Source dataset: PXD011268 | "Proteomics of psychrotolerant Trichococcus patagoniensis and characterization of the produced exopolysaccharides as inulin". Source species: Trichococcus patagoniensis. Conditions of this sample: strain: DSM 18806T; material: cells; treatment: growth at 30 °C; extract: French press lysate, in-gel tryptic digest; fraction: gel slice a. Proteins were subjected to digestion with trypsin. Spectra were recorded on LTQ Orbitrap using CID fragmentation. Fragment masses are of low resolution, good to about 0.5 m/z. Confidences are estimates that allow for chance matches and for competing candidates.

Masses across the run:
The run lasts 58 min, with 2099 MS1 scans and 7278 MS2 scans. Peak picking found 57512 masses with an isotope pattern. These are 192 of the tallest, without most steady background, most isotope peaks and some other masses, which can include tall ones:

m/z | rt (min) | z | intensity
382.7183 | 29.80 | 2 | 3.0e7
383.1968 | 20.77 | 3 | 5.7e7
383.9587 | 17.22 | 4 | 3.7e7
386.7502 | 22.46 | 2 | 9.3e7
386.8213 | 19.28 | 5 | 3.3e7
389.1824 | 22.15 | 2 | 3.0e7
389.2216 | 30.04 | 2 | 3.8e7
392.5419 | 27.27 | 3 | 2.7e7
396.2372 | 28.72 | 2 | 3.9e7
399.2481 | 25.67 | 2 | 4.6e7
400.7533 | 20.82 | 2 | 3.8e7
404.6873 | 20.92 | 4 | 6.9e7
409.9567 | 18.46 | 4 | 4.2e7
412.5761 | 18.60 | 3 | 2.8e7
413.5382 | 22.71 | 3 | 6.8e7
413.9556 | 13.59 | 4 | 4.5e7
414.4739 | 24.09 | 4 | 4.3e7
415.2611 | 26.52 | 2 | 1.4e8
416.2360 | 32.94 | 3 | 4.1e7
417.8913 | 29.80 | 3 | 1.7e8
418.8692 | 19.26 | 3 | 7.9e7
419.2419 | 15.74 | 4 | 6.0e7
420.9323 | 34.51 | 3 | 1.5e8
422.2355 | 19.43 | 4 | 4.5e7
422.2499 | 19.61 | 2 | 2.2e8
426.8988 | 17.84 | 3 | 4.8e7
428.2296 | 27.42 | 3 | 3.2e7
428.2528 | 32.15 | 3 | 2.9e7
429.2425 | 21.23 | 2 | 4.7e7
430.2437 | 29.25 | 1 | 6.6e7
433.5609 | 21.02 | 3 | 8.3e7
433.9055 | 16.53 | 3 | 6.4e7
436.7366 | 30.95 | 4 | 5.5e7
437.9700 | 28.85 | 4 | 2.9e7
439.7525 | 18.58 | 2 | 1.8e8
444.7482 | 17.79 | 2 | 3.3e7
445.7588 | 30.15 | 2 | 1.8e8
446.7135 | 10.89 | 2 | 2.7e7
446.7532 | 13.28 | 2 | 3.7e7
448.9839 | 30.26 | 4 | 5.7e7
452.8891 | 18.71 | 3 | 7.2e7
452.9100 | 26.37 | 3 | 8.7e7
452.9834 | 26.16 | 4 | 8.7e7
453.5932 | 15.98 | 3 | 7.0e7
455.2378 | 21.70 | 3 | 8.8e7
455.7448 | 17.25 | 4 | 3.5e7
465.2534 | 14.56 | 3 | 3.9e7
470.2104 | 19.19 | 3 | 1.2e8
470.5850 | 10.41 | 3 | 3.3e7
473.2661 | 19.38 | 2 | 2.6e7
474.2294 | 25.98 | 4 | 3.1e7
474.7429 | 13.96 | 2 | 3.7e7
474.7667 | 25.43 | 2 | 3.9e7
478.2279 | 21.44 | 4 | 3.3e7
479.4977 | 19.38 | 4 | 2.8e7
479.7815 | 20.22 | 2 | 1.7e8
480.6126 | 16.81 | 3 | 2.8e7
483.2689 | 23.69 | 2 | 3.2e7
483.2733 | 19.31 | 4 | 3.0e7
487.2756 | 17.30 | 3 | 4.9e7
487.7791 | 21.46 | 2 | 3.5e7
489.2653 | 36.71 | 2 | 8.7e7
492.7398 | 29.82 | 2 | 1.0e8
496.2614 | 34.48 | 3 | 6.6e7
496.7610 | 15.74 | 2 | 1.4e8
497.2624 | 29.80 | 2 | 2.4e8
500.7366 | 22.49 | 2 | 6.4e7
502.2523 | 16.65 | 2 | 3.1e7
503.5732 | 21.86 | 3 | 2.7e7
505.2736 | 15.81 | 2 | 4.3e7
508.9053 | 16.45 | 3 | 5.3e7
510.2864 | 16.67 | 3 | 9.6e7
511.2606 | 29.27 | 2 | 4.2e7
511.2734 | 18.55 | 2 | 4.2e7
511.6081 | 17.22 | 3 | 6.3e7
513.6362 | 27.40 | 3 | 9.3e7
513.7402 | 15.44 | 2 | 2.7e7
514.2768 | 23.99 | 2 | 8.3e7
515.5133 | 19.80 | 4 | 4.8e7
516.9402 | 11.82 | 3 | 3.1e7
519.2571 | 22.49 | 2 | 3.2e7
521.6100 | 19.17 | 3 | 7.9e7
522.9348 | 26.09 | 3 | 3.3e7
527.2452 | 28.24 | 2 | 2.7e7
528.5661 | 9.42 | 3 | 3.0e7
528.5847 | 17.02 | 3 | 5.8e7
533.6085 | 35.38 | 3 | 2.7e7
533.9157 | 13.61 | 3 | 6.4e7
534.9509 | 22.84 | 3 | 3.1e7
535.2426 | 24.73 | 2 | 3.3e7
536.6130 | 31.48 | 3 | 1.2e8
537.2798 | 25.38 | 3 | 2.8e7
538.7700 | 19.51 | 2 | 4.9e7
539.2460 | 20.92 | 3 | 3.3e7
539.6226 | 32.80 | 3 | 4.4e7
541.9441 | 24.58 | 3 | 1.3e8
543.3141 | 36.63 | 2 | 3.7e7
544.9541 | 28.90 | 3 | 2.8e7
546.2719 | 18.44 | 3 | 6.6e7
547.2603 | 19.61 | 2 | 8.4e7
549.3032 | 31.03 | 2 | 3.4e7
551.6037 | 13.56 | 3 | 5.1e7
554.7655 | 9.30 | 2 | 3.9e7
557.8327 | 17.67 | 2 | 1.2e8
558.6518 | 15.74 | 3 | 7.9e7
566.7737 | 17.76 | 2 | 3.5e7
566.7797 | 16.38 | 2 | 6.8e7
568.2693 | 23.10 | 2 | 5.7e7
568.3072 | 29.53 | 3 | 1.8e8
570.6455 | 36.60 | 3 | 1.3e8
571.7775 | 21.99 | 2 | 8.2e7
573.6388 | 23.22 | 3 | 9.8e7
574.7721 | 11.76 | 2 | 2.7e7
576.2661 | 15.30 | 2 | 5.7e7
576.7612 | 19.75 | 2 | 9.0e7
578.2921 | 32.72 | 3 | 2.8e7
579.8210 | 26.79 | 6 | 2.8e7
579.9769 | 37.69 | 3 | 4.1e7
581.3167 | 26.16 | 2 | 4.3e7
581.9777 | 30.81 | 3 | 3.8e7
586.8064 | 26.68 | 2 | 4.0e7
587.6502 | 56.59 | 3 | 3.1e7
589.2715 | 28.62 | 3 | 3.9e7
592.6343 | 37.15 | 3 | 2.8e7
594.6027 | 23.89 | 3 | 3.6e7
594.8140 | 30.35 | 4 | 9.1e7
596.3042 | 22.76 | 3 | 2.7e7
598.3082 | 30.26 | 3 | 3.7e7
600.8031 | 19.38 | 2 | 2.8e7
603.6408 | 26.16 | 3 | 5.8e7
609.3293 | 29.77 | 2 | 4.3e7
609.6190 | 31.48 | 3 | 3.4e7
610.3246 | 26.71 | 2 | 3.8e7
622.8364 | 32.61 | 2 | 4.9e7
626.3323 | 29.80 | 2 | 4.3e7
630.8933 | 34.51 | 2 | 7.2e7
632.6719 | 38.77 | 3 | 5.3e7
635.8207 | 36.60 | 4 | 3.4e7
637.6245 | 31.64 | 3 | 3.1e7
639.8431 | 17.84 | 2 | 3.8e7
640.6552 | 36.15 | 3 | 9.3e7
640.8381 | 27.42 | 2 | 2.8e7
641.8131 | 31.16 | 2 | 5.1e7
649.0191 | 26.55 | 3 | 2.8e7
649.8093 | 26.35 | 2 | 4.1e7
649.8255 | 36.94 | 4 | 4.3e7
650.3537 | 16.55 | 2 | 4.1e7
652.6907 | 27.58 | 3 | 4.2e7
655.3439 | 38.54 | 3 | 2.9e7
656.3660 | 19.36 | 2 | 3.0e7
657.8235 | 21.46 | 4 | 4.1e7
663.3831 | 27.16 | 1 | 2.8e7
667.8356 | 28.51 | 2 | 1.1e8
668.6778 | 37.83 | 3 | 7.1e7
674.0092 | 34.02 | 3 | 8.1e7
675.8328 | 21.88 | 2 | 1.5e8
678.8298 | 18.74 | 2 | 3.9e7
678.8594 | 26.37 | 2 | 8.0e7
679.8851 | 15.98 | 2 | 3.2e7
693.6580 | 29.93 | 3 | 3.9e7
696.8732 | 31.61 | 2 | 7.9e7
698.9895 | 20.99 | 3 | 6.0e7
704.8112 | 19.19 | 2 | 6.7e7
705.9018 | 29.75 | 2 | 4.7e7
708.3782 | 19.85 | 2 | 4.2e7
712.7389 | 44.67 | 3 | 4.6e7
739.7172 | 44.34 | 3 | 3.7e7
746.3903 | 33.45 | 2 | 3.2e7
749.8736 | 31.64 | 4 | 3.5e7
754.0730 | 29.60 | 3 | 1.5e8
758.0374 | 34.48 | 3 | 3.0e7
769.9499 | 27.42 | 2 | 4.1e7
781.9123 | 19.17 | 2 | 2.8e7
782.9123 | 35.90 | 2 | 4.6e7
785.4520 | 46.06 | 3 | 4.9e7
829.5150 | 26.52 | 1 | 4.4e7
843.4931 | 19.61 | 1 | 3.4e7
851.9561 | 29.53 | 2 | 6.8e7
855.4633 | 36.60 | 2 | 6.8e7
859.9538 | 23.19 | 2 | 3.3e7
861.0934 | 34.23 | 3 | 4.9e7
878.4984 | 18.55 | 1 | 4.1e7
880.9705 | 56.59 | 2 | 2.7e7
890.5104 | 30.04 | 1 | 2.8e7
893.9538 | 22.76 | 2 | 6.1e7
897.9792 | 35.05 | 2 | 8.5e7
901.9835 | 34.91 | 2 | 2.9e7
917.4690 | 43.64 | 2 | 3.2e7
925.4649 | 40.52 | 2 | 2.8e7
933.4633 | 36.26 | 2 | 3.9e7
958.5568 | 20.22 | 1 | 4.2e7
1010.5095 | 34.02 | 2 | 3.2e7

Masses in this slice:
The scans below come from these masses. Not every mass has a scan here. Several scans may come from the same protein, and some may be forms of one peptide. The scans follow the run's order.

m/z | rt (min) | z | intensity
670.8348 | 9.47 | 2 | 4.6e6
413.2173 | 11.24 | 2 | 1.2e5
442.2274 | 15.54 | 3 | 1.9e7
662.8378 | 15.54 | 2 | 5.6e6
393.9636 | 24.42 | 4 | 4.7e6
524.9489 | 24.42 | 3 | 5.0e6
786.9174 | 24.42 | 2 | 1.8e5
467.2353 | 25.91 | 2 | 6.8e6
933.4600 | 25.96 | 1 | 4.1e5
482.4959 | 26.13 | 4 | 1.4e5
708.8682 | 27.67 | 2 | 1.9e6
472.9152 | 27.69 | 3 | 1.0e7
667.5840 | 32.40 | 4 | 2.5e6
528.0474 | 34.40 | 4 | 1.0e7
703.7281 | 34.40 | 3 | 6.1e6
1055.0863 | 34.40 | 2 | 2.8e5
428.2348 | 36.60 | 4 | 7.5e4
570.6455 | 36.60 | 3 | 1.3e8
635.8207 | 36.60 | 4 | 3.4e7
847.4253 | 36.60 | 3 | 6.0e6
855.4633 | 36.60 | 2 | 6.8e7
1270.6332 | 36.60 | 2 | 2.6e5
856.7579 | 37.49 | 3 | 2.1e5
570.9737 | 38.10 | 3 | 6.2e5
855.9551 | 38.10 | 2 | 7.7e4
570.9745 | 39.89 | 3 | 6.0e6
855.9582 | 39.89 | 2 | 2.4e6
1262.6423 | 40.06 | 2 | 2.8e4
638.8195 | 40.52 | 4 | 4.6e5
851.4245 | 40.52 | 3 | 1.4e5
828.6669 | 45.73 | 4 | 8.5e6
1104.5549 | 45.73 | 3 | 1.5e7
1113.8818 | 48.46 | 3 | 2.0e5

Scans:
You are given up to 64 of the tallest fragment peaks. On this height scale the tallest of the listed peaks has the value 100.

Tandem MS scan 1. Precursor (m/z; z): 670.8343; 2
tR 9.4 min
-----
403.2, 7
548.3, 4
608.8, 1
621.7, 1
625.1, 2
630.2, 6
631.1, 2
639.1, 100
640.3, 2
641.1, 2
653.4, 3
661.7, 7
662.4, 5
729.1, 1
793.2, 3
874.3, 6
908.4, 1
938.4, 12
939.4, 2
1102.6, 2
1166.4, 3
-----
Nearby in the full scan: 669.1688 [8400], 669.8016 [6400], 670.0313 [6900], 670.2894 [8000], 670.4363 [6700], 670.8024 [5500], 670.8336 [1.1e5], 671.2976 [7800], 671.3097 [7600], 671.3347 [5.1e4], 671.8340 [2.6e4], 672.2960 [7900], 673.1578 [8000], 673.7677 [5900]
Annotated peaks: y3 at 403.2; b4 at 548.3; precursor-H2O++ at 661.7; y6 at 793.2; b7 at 938.4; b7 13C at 939.4; b9 at 1166.4
Suggested sequence: YLRDM(+15.99)KDVER
ID confidence: fairly high

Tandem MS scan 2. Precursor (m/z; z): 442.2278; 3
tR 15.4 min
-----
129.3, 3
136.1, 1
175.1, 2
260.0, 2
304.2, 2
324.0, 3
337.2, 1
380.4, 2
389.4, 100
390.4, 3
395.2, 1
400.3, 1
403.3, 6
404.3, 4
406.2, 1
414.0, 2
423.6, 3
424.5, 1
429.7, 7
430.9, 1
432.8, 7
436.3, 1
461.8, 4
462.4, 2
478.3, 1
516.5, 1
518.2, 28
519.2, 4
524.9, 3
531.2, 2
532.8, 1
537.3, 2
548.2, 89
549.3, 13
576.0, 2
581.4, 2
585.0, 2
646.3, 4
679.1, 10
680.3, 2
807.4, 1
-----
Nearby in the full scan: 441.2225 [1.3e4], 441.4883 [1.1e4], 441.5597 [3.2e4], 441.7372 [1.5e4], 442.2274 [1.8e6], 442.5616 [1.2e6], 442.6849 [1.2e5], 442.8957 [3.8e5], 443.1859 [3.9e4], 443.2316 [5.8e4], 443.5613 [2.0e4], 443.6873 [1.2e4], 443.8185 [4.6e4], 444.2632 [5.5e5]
Annotated peaks: y1 at 175.1; y2 at 304.2; y6++ at 389.4; y3 at 403.3; b7++ at 461.8; y4 at 518.2; y4 13C at 519.2; y8++ at 524.9; b4 at 548.2; b4 13C at 549.3; y5 at 646.3; b5 at 679.1; b5 13C at 680.3; b6 at 807.4
Suggested sequence: YLRDMKDVER
ID confidence: high

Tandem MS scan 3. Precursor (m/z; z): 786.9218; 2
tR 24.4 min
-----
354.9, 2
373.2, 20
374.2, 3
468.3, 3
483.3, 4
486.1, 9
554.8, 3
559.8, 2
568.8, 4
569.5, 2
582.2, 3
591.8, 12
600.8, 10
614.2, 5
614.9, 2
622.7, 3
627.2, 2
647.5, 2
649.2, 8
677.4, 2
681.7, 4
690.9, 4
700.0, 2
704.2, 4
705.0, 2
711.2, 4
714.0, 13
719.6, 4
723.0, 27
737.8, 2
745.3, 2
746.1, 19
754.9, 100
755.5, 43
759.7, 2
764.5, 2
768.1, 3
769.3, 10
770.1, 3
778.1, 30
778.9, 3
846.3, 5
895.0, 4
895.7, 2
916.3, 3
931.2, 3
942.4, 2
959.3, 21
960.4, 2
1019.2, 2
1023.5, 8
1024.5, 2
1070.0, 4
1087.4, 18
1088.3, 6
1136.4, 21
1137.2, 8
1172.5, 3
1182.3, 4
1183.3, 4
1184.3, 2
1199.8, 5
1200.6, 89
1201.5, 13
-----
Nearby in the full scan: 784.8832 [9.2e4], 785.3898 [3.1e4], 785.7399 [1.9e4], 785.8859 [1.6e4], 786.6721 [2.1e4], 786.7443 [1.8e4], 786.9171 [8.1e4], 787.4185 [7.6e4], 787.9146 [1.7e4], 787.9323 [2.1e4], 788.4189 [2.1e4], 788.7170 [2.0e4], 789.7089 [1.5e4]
Annotated peaks: y3 at 373.2; y3 13C at 374.2; y4 at 486.1; b9-H2O++ at 591.8; b9++ at 600.8; y5 at 614.2; b11++ at 714.0; precursor-H2O++ at 778.1; b6 at 846.3; b7 at 959.3; b7 13C at 960.4; y8-H2O at 1023.5; b8 at 1087.4; b8 13C at 1088.3; b9 at 1200.6; b9 13C at 1201.5
Suggested sequence: RNNM(+15.99)QWIKLPEK
ID confidence: high

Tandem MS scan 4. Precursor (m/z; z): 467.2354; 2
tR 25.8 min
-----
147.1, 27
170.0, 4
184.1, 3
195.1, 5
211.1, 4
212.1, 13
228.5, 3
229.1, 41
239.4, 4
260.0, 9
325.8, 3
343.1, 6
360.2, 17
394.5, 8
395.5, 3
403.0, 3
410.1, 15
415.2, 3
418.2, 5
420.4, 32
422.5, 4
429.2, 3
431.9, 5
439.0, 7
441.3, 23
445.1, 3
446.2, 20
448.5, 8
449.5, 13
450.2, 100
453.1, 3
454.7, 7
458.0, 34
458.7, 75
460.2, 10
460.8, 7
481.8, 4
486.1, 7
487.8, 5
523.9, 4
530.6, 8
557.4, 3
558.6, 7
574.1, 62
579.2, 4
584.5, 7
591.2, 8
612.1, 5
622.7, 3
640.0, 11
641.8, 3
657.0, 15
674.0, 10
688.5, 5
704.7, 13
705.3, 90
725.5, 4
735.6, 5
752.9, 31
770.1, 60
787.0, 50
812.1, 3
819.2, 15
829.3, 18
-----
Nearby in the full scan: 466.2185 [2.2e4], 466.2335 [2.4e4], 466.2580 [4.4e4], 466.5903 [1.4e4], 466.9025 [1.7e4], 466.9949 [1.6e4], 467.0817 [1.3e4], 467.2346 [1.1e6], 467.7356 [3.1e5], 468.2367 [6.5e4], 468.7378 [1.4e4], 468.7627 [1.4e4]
Annotated peaks: y1 at 147.1; b2-H2O at 211.1; b2-NH3 at 212.1; b2 at 229.1; y2 at 260.0; b3-NH3 at 343.1; b3 at 360.2; y6++ at 410.1; y3-NH3 at 429.2; y3 at 446.2; precursor-H2O++ at 458.0; y4 at 574.1; b5-NH3 at 657.0; b5 at 674.0; y5 at 705.3; b6 at 787.0; y6 at 819.2
Suggested sequence: NNMQWIK
ID confidence: high

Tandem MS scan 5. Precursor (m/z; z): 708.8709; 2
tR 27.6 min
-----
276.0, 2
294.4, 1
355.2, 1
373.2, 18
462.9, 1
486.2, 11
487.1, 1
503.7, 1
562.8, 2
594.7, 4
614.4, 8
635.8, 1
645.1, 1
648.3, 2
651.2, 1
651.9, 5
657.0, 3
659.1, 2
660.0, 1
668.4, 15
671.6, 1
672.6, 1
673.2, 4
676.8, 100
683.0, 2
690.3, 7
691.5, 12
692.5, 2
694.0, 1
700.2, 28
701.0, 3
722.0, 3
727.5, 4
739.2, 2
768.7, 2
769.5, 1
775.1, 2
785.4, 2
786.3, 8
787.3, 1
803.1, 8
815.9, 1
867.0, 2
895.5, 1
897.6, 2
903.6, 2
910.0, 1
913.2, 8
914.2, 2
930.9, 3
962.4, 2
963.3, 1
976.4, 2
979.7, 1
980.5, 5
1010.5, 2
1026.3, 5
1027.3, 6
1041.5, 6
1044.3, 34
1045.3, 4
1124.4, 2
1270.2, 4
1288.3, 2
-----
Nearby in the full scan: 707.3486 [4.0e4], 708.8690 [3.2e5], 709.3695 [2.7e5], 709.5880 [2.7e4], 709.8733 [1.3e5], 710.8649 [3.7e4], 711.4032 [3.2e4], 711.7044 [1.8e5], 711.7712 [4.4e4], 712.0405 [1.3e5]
Compared with scan 3, this peptide measures about 156.10 Da lighter. Shared peaks include scan 3's y3, y4 and y5. Shifted by that mass: scan 3's b6 to 690.3 (b5 here), b7 to 803.1 (b6 here), b9 to 1044.3 (b8 here).
Annotated peaks: y2 at 276.0; y3 at 373.2; y4 at 486.2; y9++ at 594.7; y5 at 614.4; y10++ at 651.9; b5-NH3 at 673.2; b5 at 690.3; y6 at 727.5; b6-NH3 at 786.3; b6-NH3 13C at 787.3; b6 at 803.1; b7-H2O or y7 at 913.2; b8-H2O at 1026.3; b8-NH3 at 1027.3; y8 at 1041.5; b8 at 1044.3; b8 13C at 1045.3
Suggested sequence: NNM(+15.99)QWIKLPEK
ID confidence: high

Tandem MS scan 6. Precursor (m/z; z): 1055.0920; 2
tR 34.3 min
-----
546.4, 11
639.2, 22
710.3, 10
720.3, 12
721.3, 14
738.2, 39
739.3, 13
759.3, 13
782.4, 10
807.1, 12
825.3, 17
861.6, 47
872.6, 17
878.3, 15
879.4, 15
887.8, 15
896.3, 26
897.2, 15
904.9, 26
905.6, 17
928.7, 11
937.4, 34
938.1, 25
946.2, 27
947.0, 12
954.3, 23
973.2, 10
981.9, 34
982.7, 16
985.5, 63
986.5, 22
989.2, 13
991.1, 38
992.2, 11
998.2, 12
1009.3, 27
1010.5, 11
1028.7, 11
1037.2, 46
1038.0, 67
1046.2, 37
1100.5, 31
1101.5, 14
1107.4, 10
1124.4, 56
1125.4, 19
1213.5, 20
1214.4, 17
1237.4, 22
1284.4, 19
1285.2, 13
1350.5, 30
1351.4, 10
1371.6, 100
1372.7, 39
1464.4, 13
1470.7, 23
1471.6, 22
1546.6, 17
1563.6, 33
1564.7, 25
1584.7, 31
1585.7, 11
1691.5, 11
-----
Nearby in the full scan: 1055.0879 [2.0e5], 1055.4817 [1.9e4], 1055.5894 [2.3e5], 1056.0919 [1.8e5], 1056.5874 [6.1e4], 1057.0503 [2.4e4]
Annotated peaks: b6 at 639.2; b7 at 738.2; b7 13C at 739.3; y7 at 759.3; b15++ at 782.4; b8 at 825.3; y16++ at 861.6; b9-H2O at 878.3; b9 at 896.3; b9 13C at 897.2; y17++ at 904.9; y18++ at 954.3; b19++ at 981.9; y9 at 985.5; y9 13C at 986.5; b10 at 1009.3; precursor-H2O++ at 1046.2; y10 at 1100.5; y10 13C at 1101.5; b11-NH3 at 1107.4; b11 at 1124.4; b11 13C at 1125.4; y11 at 1213.5; y11 13C at 1214.4; b12 at 1237.4; b13 at 1350.5; b13 13C at 1351.4; y13 at 1371.6; y13 13C at 1372.7; y14 at 1470.7; y14 13C at 1471.6; b15-NH3 at 1546.6; b15 at 1563.6; b15 13C at 1564.7; y15 at 1584.7; y15 13C at 1585.7
Suggested sequence: NSVSHNVSALDLLNVKTVAK
ID confidence: high

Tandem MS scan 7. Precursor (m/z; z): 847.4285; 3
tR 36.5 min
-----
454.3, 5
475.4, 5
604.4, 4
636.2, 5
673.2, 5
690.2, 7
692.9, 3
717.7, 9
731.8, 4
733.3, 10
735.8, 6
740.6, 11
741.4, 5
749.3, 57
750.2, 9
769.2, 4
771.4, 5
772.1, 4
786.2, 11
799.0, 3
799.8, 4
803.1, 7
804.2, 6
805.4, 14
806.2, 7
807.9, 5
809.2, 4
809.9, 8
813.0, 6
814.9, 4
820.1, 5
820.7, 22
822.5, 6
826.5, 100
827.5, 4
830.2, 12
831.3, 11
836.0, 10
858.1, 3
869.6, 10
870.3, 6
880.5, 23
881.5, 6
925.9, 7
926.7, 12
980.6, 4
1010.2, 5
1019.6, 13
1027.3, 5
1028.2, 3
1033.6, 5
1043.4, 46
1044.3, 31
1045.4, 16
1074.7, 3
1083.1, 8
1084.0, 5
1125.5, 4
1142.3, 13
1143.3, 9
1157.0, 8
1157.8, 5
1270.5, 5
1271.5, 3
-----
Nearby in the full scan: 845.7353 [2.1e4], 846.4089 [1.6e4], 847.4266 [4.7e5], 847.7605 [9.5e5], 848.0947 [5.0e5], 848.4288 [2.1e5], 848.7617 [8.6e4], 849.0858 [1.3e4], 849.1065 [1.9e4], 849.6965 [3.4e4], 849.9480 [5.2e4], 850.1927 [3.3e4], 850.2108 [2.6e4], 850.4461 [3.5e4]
Annotated peaks: y4 at 475.4; b5-NH3 at 673.2; b5 at 690.2; y6 at 733.3; b12-H2O++ or y12-NH3++ at 740.6; b12++ or y12++ at 749.3; b6-NH3 at 786.2; b6 at 803.1; y13++ at 805.4; y14++ at 869.6; y7 at 880.5; y7 13C at 881.5; y15++ at 925.9; b16++ at 1033.6; y8 at 1043.4; y8 13C at 1044.3; y17++ at 1083.1; y9 at 1142.3; y9 13C at 1143.3
Suggested sequence: NNM(+15.99)QWIKLPEKVYFEENSVR
ID confidence: high

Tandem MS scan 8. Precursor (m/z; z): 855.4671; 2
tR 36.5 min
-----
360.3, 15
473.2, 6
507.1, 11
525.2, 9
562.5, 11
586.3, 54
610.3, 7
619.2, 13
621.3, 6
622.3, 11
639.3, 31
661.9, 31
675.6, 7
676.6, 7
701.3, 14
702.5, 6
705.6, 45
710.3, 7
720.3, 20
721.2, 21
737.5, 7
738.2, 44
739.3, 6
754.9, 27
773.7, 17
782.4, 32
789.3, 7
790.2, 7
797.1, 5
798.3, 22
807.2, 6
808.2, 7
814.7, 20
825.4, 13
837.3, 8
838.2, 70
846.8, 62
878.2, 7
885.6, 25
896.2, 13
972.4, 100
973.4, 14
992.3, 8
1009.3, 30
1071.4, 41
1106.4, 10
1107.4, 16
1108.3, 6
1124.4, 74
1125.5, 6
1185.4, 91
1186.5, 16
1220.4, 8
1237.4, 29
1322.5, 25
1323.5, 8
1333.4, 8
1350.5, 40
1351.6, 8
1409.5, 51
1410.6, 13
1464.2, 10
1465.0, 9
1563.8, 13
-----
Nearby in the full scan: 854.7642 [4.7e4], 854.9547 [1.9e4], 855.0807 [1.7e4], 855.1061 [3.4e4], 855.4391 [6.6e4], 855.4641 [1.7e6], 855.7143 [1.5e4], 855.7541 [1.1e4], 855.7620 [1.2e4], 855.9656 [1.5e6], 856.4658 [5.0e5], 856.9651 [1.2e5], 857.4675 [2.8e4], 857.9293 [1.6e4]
Against scan 6, this peptide measures about 399.25 Da lighter. Recurring here: scan 6's b8, b9, b10, b11, b12, b13, b15 and b15++. Moved by the same mass: scan 6's y7 to 360.3 (y3 here), y9 to 586.3 (y5 here), y10 to 701.3 (y6 here), y13 to 972.4 (y9 here), y14 to 1071.4 (y10 here).
Annotated peaks: y3 at 360.3; y4 at 473.2; b5-H2O at 507.1; b5 at 525.2; b11++ at 562.5; y5 at 586.3; b12++ at 619.2; b6-H2O at 621.3; b6-NH3 at 622.3; b6 at 639.3; y12++ at 661.9; b13++ at 675.6; y6 at 701.3; y6 13C at 702.5; y13++ at 705.6; a7 at 710.3; b7-H2O at 720.3; b7-NH3 at 721.2; b7 at 738.2; b7 13C at 739.3; y14++ at 754.9; b15++ at 782.4; y15-H2O++ at 789.3; y15++ at 798.3; b8-H2O at 807.2; b8-NH3 at 808.2; b8 at 825.4; b9-H2O at 878.2; y8 at 885.6; b9 at 896.2; y9 at 972.4; y9 13C at 973.4; b10-NH3 at 992.3; b10 at 1009.3; y10 at 1071.4; b11-H2O at 1106.4; b11-NH3 at 1107.4; b11-NH3 13C at 1108.3; b11 at 1124.4; b11 13C at 1125.5; y11 at 1185.4; y11 13C at 1186.5; b12-NH3 at 1220.4; b12 at 1237.4; y12 at 1322.5; y12 13C at 1323.5; b13-NH3 at 1333.4; b13 at 1350.5; b13 13C at 1351.6; y13 at 1409.5; y13 13C at 1410.6; b15 at 1563.8
Suggested sequence: NSVSHNVSALDLLNVK
ID confidence: high

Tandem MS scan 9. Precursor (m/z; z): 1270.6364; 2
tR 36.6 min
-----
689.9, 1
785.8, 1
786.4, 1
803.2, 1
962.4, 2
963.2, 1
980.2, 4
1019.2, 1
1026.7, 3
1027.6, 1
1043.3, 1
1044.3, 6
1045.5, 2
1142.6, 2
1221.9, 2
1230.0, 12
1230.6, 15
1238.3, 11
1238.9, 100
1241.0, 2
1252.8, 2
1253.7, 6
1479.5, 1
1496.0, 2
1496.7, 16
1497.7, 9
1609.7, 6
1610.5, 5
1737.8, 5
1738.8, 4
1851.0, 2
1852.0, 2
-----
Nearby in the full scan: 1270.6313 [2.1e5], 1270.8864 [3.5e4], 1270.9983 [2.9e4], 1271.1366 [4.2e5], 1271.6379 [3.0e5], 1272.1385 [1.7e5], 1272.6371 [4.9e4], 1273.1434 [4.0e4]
Relative to scan 5, this peptide measures about 1123.53 Da heavier. Recurring here: scan 5's b8. Moved by the same mass: scan 5's y3 to 1496.7 (y12 here), y4 to 1609.7 (y13 here), y5 to 1737.8 (y14 here).
Annotated peaks: y8 at 1043.3; b8 at 1044.3; b8 13C at 1045.5; y12 at 1496.7; y13 at 1609.7; y14 at 1737.8; y14 13C at 1738.8
Suggested sequence: NNM(+15.99)QWIKLPEKVYFEENSVR
ID confidence: fairly high

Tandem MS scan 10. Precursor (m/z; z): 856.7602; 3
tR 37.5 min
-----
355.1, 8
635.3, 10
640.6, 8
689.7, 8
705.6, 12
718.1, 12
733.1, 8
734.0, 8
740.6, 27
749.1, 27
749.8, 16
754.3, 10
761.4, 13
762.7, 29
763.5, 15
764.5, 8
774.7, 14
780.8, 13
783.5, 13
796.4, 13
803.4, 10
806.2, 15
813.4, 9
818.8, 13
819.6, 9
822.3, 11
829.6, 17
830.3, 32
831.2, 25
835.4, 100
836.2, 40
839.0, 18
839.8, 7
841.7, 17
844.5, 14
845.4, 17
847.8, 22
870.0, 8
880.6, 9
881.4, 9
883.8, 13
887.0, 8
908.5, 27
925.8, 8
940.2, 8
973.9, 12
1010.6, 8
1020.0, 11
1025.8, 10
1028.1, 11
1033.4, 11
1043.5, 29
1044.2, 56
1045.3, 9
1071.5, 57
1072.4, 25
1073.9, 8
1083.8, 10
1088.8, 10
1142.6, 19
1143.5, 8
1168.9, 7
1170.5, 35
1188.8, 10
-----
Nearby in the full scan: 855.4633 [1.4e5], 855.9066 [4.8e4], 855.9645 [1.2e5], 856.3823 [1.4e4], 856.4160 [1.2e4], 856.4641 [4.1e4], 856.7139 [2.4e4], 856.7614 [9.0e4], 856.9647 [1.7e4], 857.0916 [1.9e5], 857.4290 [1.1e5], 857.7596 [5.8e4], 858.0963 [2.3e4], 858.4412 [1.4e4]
Relative to scan 7, the neutral mass is about 28.00 Da heavier. Shared peaks include that scan's b6. Moved by the same mass, divided by the ion's charge: that scan's y6 to 761.4, y7 to 908.5, y8 to 1071.5, y9 to 1170.5, y14++ to 883.8.
Annotated peaks: y6 at 761.4; y12++ at 762.7; b6 at 803.4; y14++ at 883.8; y7 at 908.5; y15++ at 940.2; b16++ or y16++ at 1033.4; b8 at 1044.2; b8 13C at 1045.3; y8 at 1071.5; y8 13C at 1072.4; y9 at 1170.5
Suggested sequence: NNM(+15.99)QWIKLPEKVYFEENS(+27.99)VR
ID confidence: medium

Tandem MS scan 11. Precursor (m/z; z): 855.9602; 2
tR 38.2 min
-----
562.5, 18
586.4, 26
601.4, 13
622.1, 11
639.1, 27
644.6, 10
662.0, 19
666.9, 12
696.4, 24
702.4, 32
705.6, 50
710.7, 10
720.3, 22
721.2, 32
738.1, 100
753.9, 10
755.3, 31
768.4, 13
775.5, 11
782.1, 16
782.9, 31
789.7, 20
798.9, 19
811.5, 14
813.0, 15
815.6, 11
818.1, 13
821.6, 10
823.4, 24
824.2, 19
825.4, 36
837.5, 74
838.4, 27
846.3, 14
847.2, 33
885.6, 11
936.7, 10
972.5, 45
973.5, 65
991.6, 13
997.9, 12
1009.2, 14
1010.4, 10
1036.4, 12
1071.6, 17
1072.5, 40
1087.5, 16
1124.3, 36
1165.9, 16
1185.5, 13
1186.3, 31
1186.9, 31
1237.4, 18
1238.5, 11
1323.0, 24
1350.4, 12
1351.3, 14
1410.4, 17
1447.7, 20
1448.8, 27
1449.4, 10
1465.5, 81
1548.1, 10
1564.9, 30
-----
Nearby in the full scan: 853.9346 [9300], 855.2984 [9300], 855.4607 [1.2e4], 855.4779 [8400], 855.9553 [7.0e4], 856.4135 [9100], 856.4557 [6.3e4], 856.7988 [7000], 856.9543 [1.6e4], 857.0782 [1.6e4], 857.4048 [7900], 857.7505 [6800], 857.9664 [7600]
Compared with scan 8, the neutral mass is about 0.99 Da heavier. Recurring here: scan 8's b7, b8, b10, b11, b12, b13, y13++ and y14++.
Annotated peaks: b6-NH3 at 622.1; b6 at 639.1; y6 at 702.4; y13++ at 705.6; b7-H2O at 720.3; b7-NH3 at 721.2; b7 at 738.1; y14++ at 755.3; b15++ at 782.9; y15++ at 798.9; y7 at 815.6; b8 at 825.4; precursor-H2O++ at 847.2; y9 at 973.5; b10 at 1009.2; b10 13C at 1010.4; y10 at 1072.5; b11 at 1124.3; y11 at 1186.3; b12 at 1237.4; b12 13C at 1238.5; b13 at 1350.4; y13 at 1410.4; b14-H2O at 1447.7; b14 at 1465.5
Suggested sequence: NSVSHNVSALDLLN(+0.98)VK
ID confidence: fairly high

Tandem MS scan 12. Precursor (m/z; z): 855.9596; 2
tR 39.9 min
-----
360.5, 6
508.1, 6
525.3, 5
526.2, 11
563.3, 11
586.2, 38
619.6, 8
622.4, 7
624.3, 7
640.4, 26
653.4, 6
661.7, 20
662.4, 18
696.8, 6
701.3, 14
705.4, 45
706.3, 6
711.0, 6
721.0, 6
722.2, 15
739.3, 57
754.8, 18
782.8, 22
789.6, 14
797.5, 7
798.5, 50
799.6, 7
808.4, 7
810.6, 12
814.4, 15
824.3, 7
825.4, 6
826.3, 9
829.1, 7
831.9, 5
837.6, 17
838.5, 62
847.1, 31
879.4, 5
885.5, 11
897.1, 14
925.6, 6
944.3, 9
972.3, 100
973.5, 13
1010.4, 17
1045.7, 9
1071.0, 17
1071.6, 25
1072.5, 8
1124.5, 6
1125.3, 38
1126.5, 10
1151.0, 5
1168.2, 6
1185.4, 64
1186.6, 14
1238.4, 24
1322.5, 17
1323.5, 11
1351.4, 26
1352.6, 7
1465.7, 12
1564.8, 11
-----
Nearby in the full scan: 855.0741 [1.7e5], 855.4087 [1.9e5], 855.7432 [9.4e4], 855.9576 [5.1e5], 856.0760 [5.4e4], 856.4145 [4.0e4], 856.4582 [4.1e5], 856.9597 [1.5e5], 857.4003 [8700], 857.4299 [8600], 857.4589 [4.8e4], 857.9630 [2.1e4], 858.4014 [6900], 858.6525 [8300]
Same precursor as scan 11, but 2 min later. A modification may sit on another residue here, which would move the fragments between the two sites. Recurring here: scan 11's b14, b15++, y13++, y14++ and y15++.
Annotated peaks: b5-H2O at 508.1; b5 at 526.2; b11++ at 563.3; y5 at 586.2; b12++ at 619.6; b6 at 640.4; y12++ at 661.7; y6 at 701.3; y13++ at 705.4; a7 at 711.0; b7-H2O at 721.0; b7-NH3 at 722.2; b7 at 739.3; y14++ at 754.8; b15++ at 782.8; y7-NH3 at 797.5; y15++ at 798.5; b8-H2O at 808.4; y7 at 814.4; b8 at 826.3; precursor-H2O++ at 847.1; b9-H2O at 879.4; y8 at 885.5; b9 at 897.1; y9 at 972.3; y9 13C at 973.5; b10 at 1010.4; y10 at 1071.6; y10 13C at 1072.5; b11 at 1125.3; b11 13C at 1126.5; y11 at 1185.4; y11 13C at 1186.6; b12 at 1238.4; y12 at 1322.5; y12 13C at 1323.5; b13 at 1351.4; b13 13C at 1352.6; b14 at 1465.7; b15 at 1564.8
Suggested sequence: N(+0.98)SVSHNVSALDLLNVK
ID confidence: high

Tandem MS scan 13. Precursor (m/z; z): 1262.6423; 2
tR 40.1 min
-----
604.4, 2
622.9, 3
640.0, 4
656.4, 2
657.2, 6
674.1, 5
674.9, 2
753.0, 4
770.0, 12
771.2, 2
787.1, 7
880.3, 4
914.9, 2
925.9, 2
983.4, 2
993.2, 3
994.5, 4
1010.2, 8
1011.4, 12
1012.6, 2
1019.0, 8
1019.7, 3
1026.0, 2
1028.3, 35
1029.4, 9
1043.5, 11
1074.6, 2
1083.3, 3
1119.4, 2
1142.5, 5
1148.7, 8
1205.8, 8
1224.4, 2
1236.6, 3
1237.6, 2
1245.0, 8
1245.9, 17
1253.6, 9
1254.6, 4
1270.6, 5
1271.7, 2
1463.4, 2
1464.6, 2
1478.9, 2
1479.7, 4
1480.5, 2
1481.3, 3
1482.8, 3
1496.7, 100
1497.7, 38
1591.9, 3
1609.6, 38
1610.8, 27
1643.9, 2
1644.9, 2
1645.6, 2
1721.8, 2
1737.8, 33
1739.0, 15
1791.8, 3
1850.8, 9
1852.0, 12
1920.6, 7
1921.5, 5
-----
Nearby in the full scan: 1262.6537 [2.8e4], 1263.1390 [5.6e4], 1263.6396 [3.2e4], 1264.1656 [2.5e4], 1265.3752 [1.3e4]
Relative to scan 9, this peptide measures about 15.99 Da lighter. Recurring here: scan 9's y8, y12, y13 and y14. Shifted by that mass: scan 9's b8 to 1028.3.
Annotated peaks: b5-NH3 at 657.2; b5 at 674.1; b5 13C at 674.9; b6-NH3 at 770.0; b6 at 787.1; y7 at 880.3; b8-H2O or y16-H2O++ at 1010.2; b8-NH3 at 1011.4; y16++ at 1019.0; b8 at 1028.3; b8 13C at 1029.4; y8 at 1043.5; y9 at 1142.5; y18++ at 1148.7; y19++ at 1205.8; b10-H2O at 1236.6; precursor-H2O++ at 1253.6; y10 at 1270.6; y10 13C at 1271.7; b12-NH3 at 1464.6; y12-NH3 at 1479.7; y12-NH3 13C at 1480.5; y12 at 1496.7; y12 13C at 1497.7; y13 at 1609.6; y13 13C at 1610.8; y14 at 1737.8; y14 13C at 1739.0; b14 at 1791.8; y15 at 1850.8; y15 13C at 1852.0
Suggested sequence: NNMQWIKLPEKVYFEENSVR
ID confidence: high

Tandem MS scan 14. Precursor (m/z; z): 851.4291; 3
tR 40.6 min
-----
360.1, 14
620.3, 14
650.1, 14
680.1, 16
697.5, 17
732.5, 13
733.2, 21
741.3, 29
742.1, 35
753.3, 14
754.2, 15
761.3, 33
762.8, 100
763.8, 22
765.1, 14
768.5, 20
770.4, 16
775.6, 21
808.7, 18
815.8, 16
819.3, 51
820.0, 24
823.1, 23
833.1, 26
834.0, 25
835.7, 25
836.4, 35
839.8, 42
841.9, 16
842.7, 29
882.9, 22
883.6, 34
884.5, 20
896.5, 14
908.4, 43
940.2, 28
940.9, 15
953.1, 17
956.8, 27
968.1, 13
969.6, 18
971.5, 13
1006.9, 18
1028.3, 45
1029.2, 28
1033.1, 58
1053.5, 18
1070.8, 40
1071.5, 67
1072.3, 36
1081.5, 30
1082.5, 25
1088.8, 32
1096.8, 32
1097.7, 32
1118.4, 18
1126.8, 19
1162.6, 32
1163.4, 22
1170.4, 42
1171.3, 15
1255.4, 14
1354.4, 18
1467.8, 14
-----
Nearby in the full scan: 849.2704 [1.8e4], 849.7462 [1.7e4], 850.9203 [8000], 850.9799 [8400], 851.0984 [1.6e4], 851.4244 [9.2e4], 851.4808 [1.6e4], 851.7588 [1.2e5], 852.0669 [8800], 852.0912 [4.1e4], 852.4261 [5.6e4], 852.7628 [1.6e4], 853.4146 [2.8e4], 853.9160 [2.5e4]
Relative to scan 13, this peptide measures about 28.00 Da heavier. The peaks in common include scan 13's b8. Moved by the same mass, divided by the ion's charge: that scan's y7 to 908.4, y8 to 1071.5, y9 to 1170.4, y16++ to 1033.1, y18++ to 1162.6.
Annotated peaks: b3 at 360.1; y10++ at 650.1; b12-H2O++ at 732.5; b12++ at 741.3; y6 at 761.3; y12++ at 762.8; y18+++ at 775.6; y13++ at 819.3; b13++ at 823.1; y14++ at 883.6; b14++ at 896.5; y7 at 908.4; y15++ at 940.2; b8 at 1028.3; b8 13C at 1029.2; y16++ at 1033.1; y8-H2O at 1053.5; y8 at 1071.5; y17++ at 1096.8; y18++ at 1162.6; y9 at 1170.4; y9 13C at 1171.3
Suggested sequence: NNMQWIKLPEKVYFEENS(+27.99)VR
ID confidence: fairly high

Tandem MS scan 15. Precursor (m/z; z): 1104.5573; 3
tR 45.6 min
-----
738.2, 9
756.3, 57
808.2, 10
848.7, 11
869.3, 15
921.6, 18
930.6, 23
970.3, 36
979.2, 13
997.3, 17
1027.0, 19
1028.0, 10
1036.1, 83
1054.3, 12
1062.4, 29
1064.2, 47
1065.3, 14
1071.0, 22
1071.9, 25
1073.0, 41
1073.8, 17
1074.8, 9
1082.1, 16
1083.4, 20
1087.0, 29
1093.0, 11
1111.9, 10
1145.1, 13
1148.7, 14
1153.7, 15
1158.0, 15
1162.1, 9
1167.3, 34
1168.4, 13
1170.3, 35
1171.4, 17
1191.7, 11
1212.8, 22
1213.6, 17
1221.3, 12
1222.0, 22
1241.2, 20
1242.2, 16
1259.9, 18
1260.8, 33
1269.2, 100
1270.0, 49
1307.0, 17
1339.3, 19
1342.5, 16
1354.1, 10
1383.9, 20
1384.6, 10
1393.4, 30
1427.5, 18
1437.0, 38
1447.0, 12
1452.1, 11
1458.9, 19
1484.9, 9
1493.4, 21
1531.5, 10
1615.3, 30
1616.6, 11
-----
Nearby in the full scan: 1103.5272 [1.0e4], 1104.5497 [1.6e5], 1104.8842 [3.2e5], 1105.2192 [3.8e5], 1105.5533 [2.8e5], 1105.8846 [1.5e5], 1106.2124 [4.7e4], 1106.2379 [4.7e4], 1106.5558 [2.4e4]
Annotated peaks: y7 at 756.3; b16++ at 808.2; y16++ at 848.7; y8 at 869.3; y17++ at 930.6; y9 at 970.3; b19++ or b10-H2O at 979.2; b10 at 997.3; b20-H2O++ at 1027.0; b20++ at 1036.1; b11 at 1054.3; y20++ at 1073.0; y10 at 1083.4; y22++ at 1158.0; b12 at 1167.3; b12 13C at 1168.4; y11 at 1170.3; b24++ at 1222.0; y12 at 1241.2; y12 13C at 1242.2; b26++ at 1307.0; b14 at 1339.3; y27++ at 1393.4; y28++ at 1437.0; b29++ at 1458.9; y29++ at 1493.4
Suggested sequence: VLINSPSSQAGIGDLYNNNIASLTLGC(+57.02)GSYGR
ID confidence: fairly high

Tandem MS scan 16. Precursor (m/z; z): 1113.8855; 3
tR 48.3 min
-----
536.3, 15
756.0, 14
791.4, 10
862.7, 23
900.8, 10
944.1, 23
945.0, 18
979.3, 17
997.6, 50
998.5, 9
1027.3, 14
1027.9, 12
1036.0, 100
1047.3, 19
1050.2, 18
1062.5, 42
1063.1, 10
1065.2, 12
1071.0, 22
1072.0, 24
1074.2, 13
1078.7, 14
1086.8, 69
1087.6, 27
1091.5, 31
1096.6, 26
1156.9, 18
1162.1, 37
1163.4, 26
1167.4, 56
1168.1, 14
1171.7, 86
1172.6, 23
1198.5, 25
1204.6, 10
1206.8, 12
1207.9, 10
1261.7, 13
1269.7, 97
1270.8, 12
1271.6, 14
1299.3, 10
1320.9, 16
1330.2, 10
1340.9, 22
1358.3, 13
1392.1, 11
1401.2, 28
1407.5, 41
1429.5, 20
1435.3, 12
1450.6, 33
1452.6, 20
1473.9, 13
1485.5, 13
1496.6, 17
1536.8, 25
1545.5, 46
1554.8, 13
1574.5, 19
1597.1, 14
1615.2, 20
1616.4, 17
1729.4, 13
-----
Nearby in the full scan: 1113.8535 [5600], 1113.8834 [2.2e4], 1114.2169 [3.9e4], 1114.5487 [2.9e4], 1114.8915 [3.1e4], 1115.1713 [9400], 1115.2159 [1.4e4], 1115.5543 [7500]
Annotated peaks: b10 at 997.6; b20-H2O++ at 1027.3; b20++ at 1036.0; b21-H2O++ at 1062.5; b21++ at 1072.0; y20++ at 1086.8; b12 at 1167.4; b23++ at 1171.7; y11 at 1198.5; y12 at 1269.7; y12 13C at 1270.8; y24++ at 1271.6; b27++ at 1401.2; y27++ at 1407.5; y28++ at 1450.6; y14 at 1496.6; b30++ at 1554.8; b31-H2O++ at 1574.5
Suggested sequence: VLINSPSSQAGIGDLYNNNIASLT(+27.99)LGC(+57.02)GSYGR
ID confidence: very low
Could also be: VLINSPSSQAGIGDLYNNNIAS(+27.99)LTLGC(+57.02)GSYGR - very low
The doubt is over which residue is modified.

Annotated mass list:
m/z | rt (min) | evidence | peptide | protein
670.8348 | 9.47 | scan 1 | YLRDM(+15.99)KDVER | Aldehyde-alcohol dehydrogenase (A0A2T5I843)
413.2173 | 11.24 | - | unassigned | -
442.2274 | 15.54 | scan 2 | YLRDMKDVER | Aldehyde-alcohol dehydrogenase (A0A2T5I843)
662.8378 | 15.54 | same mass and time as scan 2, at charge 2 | YLRDMKDVER | Aldehyde-alcohol dehydrogenase (A0A2T5I843)
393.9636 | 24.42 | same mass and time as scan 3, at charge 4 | RNNM(+15.99)QWIKLPEK | Aldehyde-alcohol dehydrogenase (A0A2T5I843)
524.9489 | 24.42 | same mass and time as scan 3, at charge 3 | RNNM(+15.99)QWIKLPEK | Aldehyde-alcohol dehydrogenase (A0A2T5I843)
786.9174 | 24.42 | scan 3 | RNNM(+15.99)QWIKLPEK | Aldehyde-alcohol dehydrogenase (A0A2T5I843)
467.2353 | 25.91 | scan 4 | NNMQWIK | Aldehyde-alcohol dehydrogenase (A0A2T5I843)
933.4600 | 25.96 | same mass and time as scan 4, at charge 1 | NNMQWIK | Aldehyde-alcohol dehydrogenase (A0A2T5I843)
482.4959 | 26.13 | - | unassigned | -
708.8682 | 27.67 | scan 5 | NNM(+15.99)QWIKLPEK | Aldehyde-alcohol dehydrogenase (A0A2T5I843)
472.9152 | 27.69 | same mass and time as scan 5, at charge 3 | NNM(+15.99)QWIKLPEK | Aldehyde-alcohol dehydrogenase (A0A2T5I843)
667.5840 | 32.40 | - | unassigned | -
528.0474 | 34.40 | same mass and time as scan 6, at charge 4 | NSVSHNVSALDLLNVKTVAK | Aldehyde-alcohol dehydrogenase (A0A2T5I843)
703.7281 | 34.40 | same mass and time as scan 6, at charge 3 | NSVSHNVSALDLLNVKTVAK | Aldehyde-alcohol dehydrogenase (A0A2T5I843)
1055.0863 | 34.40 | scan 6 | NSVSHNVSALDLLNVKTVAK | Aldehyde-alcohol dehydrogenase (A0A2T5I843)
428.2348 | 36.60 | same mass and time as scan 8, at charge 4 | NSVSHNVSALDLLNVK | Aldehyde-alcohol dehydrogenase (A0A2T5I843)
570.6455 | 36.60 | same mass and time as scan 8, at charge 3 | NSVSHNVSALDLLNVK | Aldehyde-alcohol dehydrogenase (A0A2T5I843)
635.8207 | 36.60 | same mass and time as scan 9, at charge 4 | NNM(+15.99)QWIKLPEKVYFEENSVR | Aldehyde-alcohol dehydrogenase (A0A2T5I843)
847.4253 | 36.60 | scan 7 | NNM(+15.99)QWIKLPEKVYFEENSVR | Aldehyde-alcohol dehydrogenase (A0A2T5I843)
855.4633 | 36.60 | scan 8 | NSVSHNVSALDLLNVK | Aldehyde-alcohol dehydrogenase (A0A2T5I843)
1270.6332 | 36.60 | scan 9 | NNM(+15.99)QWIKLPEKVYFEENSVR | Aldehyde-alcohol dehydrogenase (A0A2T5I843)
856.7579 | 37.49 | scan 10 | NNM(+15.99)QWIKLPEKVYFEENS(+27.99)VR (uncertain) | Aldehyde-alcohol dehydrogenase (A0A2T5I843), if the peptide is right
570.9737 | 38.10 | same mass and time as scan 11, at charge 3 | NSVSHNVSALDLLN(+0.98)VK | Aldehyde-alcohol dehydrogenase (A0A2T5I843)
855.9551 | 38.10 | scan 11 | NSVSHNVSALDLLN(+0.98)VK | Aldehyde-alcohol dehydrogenase (A0A2T5I843)
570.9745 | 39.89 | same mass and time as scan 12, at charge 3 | N(+0.98)SVSHNVSALDLLNVK | Aldehyde-alcohol dehydrogenase (A0A2T5I843)
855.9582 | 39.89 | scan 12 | N(+0.98)SVSHNVSALDLLNVK | Aldehyde-alcohol dehydrogenase (A0A2T5I843)
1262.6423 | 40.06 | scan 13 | NNMQWIKLPEKVYFEENSVR | Aldehyde-alcohol dehydrogenase (A0A2T5I843)
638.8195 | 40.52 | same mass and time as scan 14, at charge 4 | NNMQWIKLPEKVYFEENS(+27.99)VR | Aldehyde-alcohol dehydrogenase (A0A2T5I843)
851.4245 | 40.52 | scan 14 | NNMQWIKLPEKVYFEENS(+27.99)VR | Aldehyde-alcohol dehydrogenase (A0A2T5I843)
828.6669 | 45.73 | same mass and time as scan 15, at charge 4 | VLINSPSSQAGIGDLYNNNIASLTLGC(+57.02)GSYGR | Aldehyde-alcohol dehydrogenase (A0A2T5I843)
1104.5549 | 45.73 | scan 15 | VLINSPSSQAGIGDLYNNNIASLTLGC(+57.02)GSYGR | Aldehyde-alcohol dehydrogenase (A0A2T5I843)
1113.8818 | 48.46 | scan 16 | VLINSPSSQAGIGDLYNNNIASLT(+27.99)LGC(+57.02)GSYGR (only a guess) | Aldehyde-alcohol dehydrogenase (A0A2T5I843), if the peptide is right

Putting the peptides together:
- Scans 1, 2, 3, 4, 5, 6, 7, 8, 9, 11, 12, 13, 14 and 15: 8 peptides of Aldehyde-alcohol dehydrogenase (C8U37_1337, A0A2T5I843). These scans cover residues 405-456 and 458-488 of its 867 residues. Scans 10 and 16 may belong here too.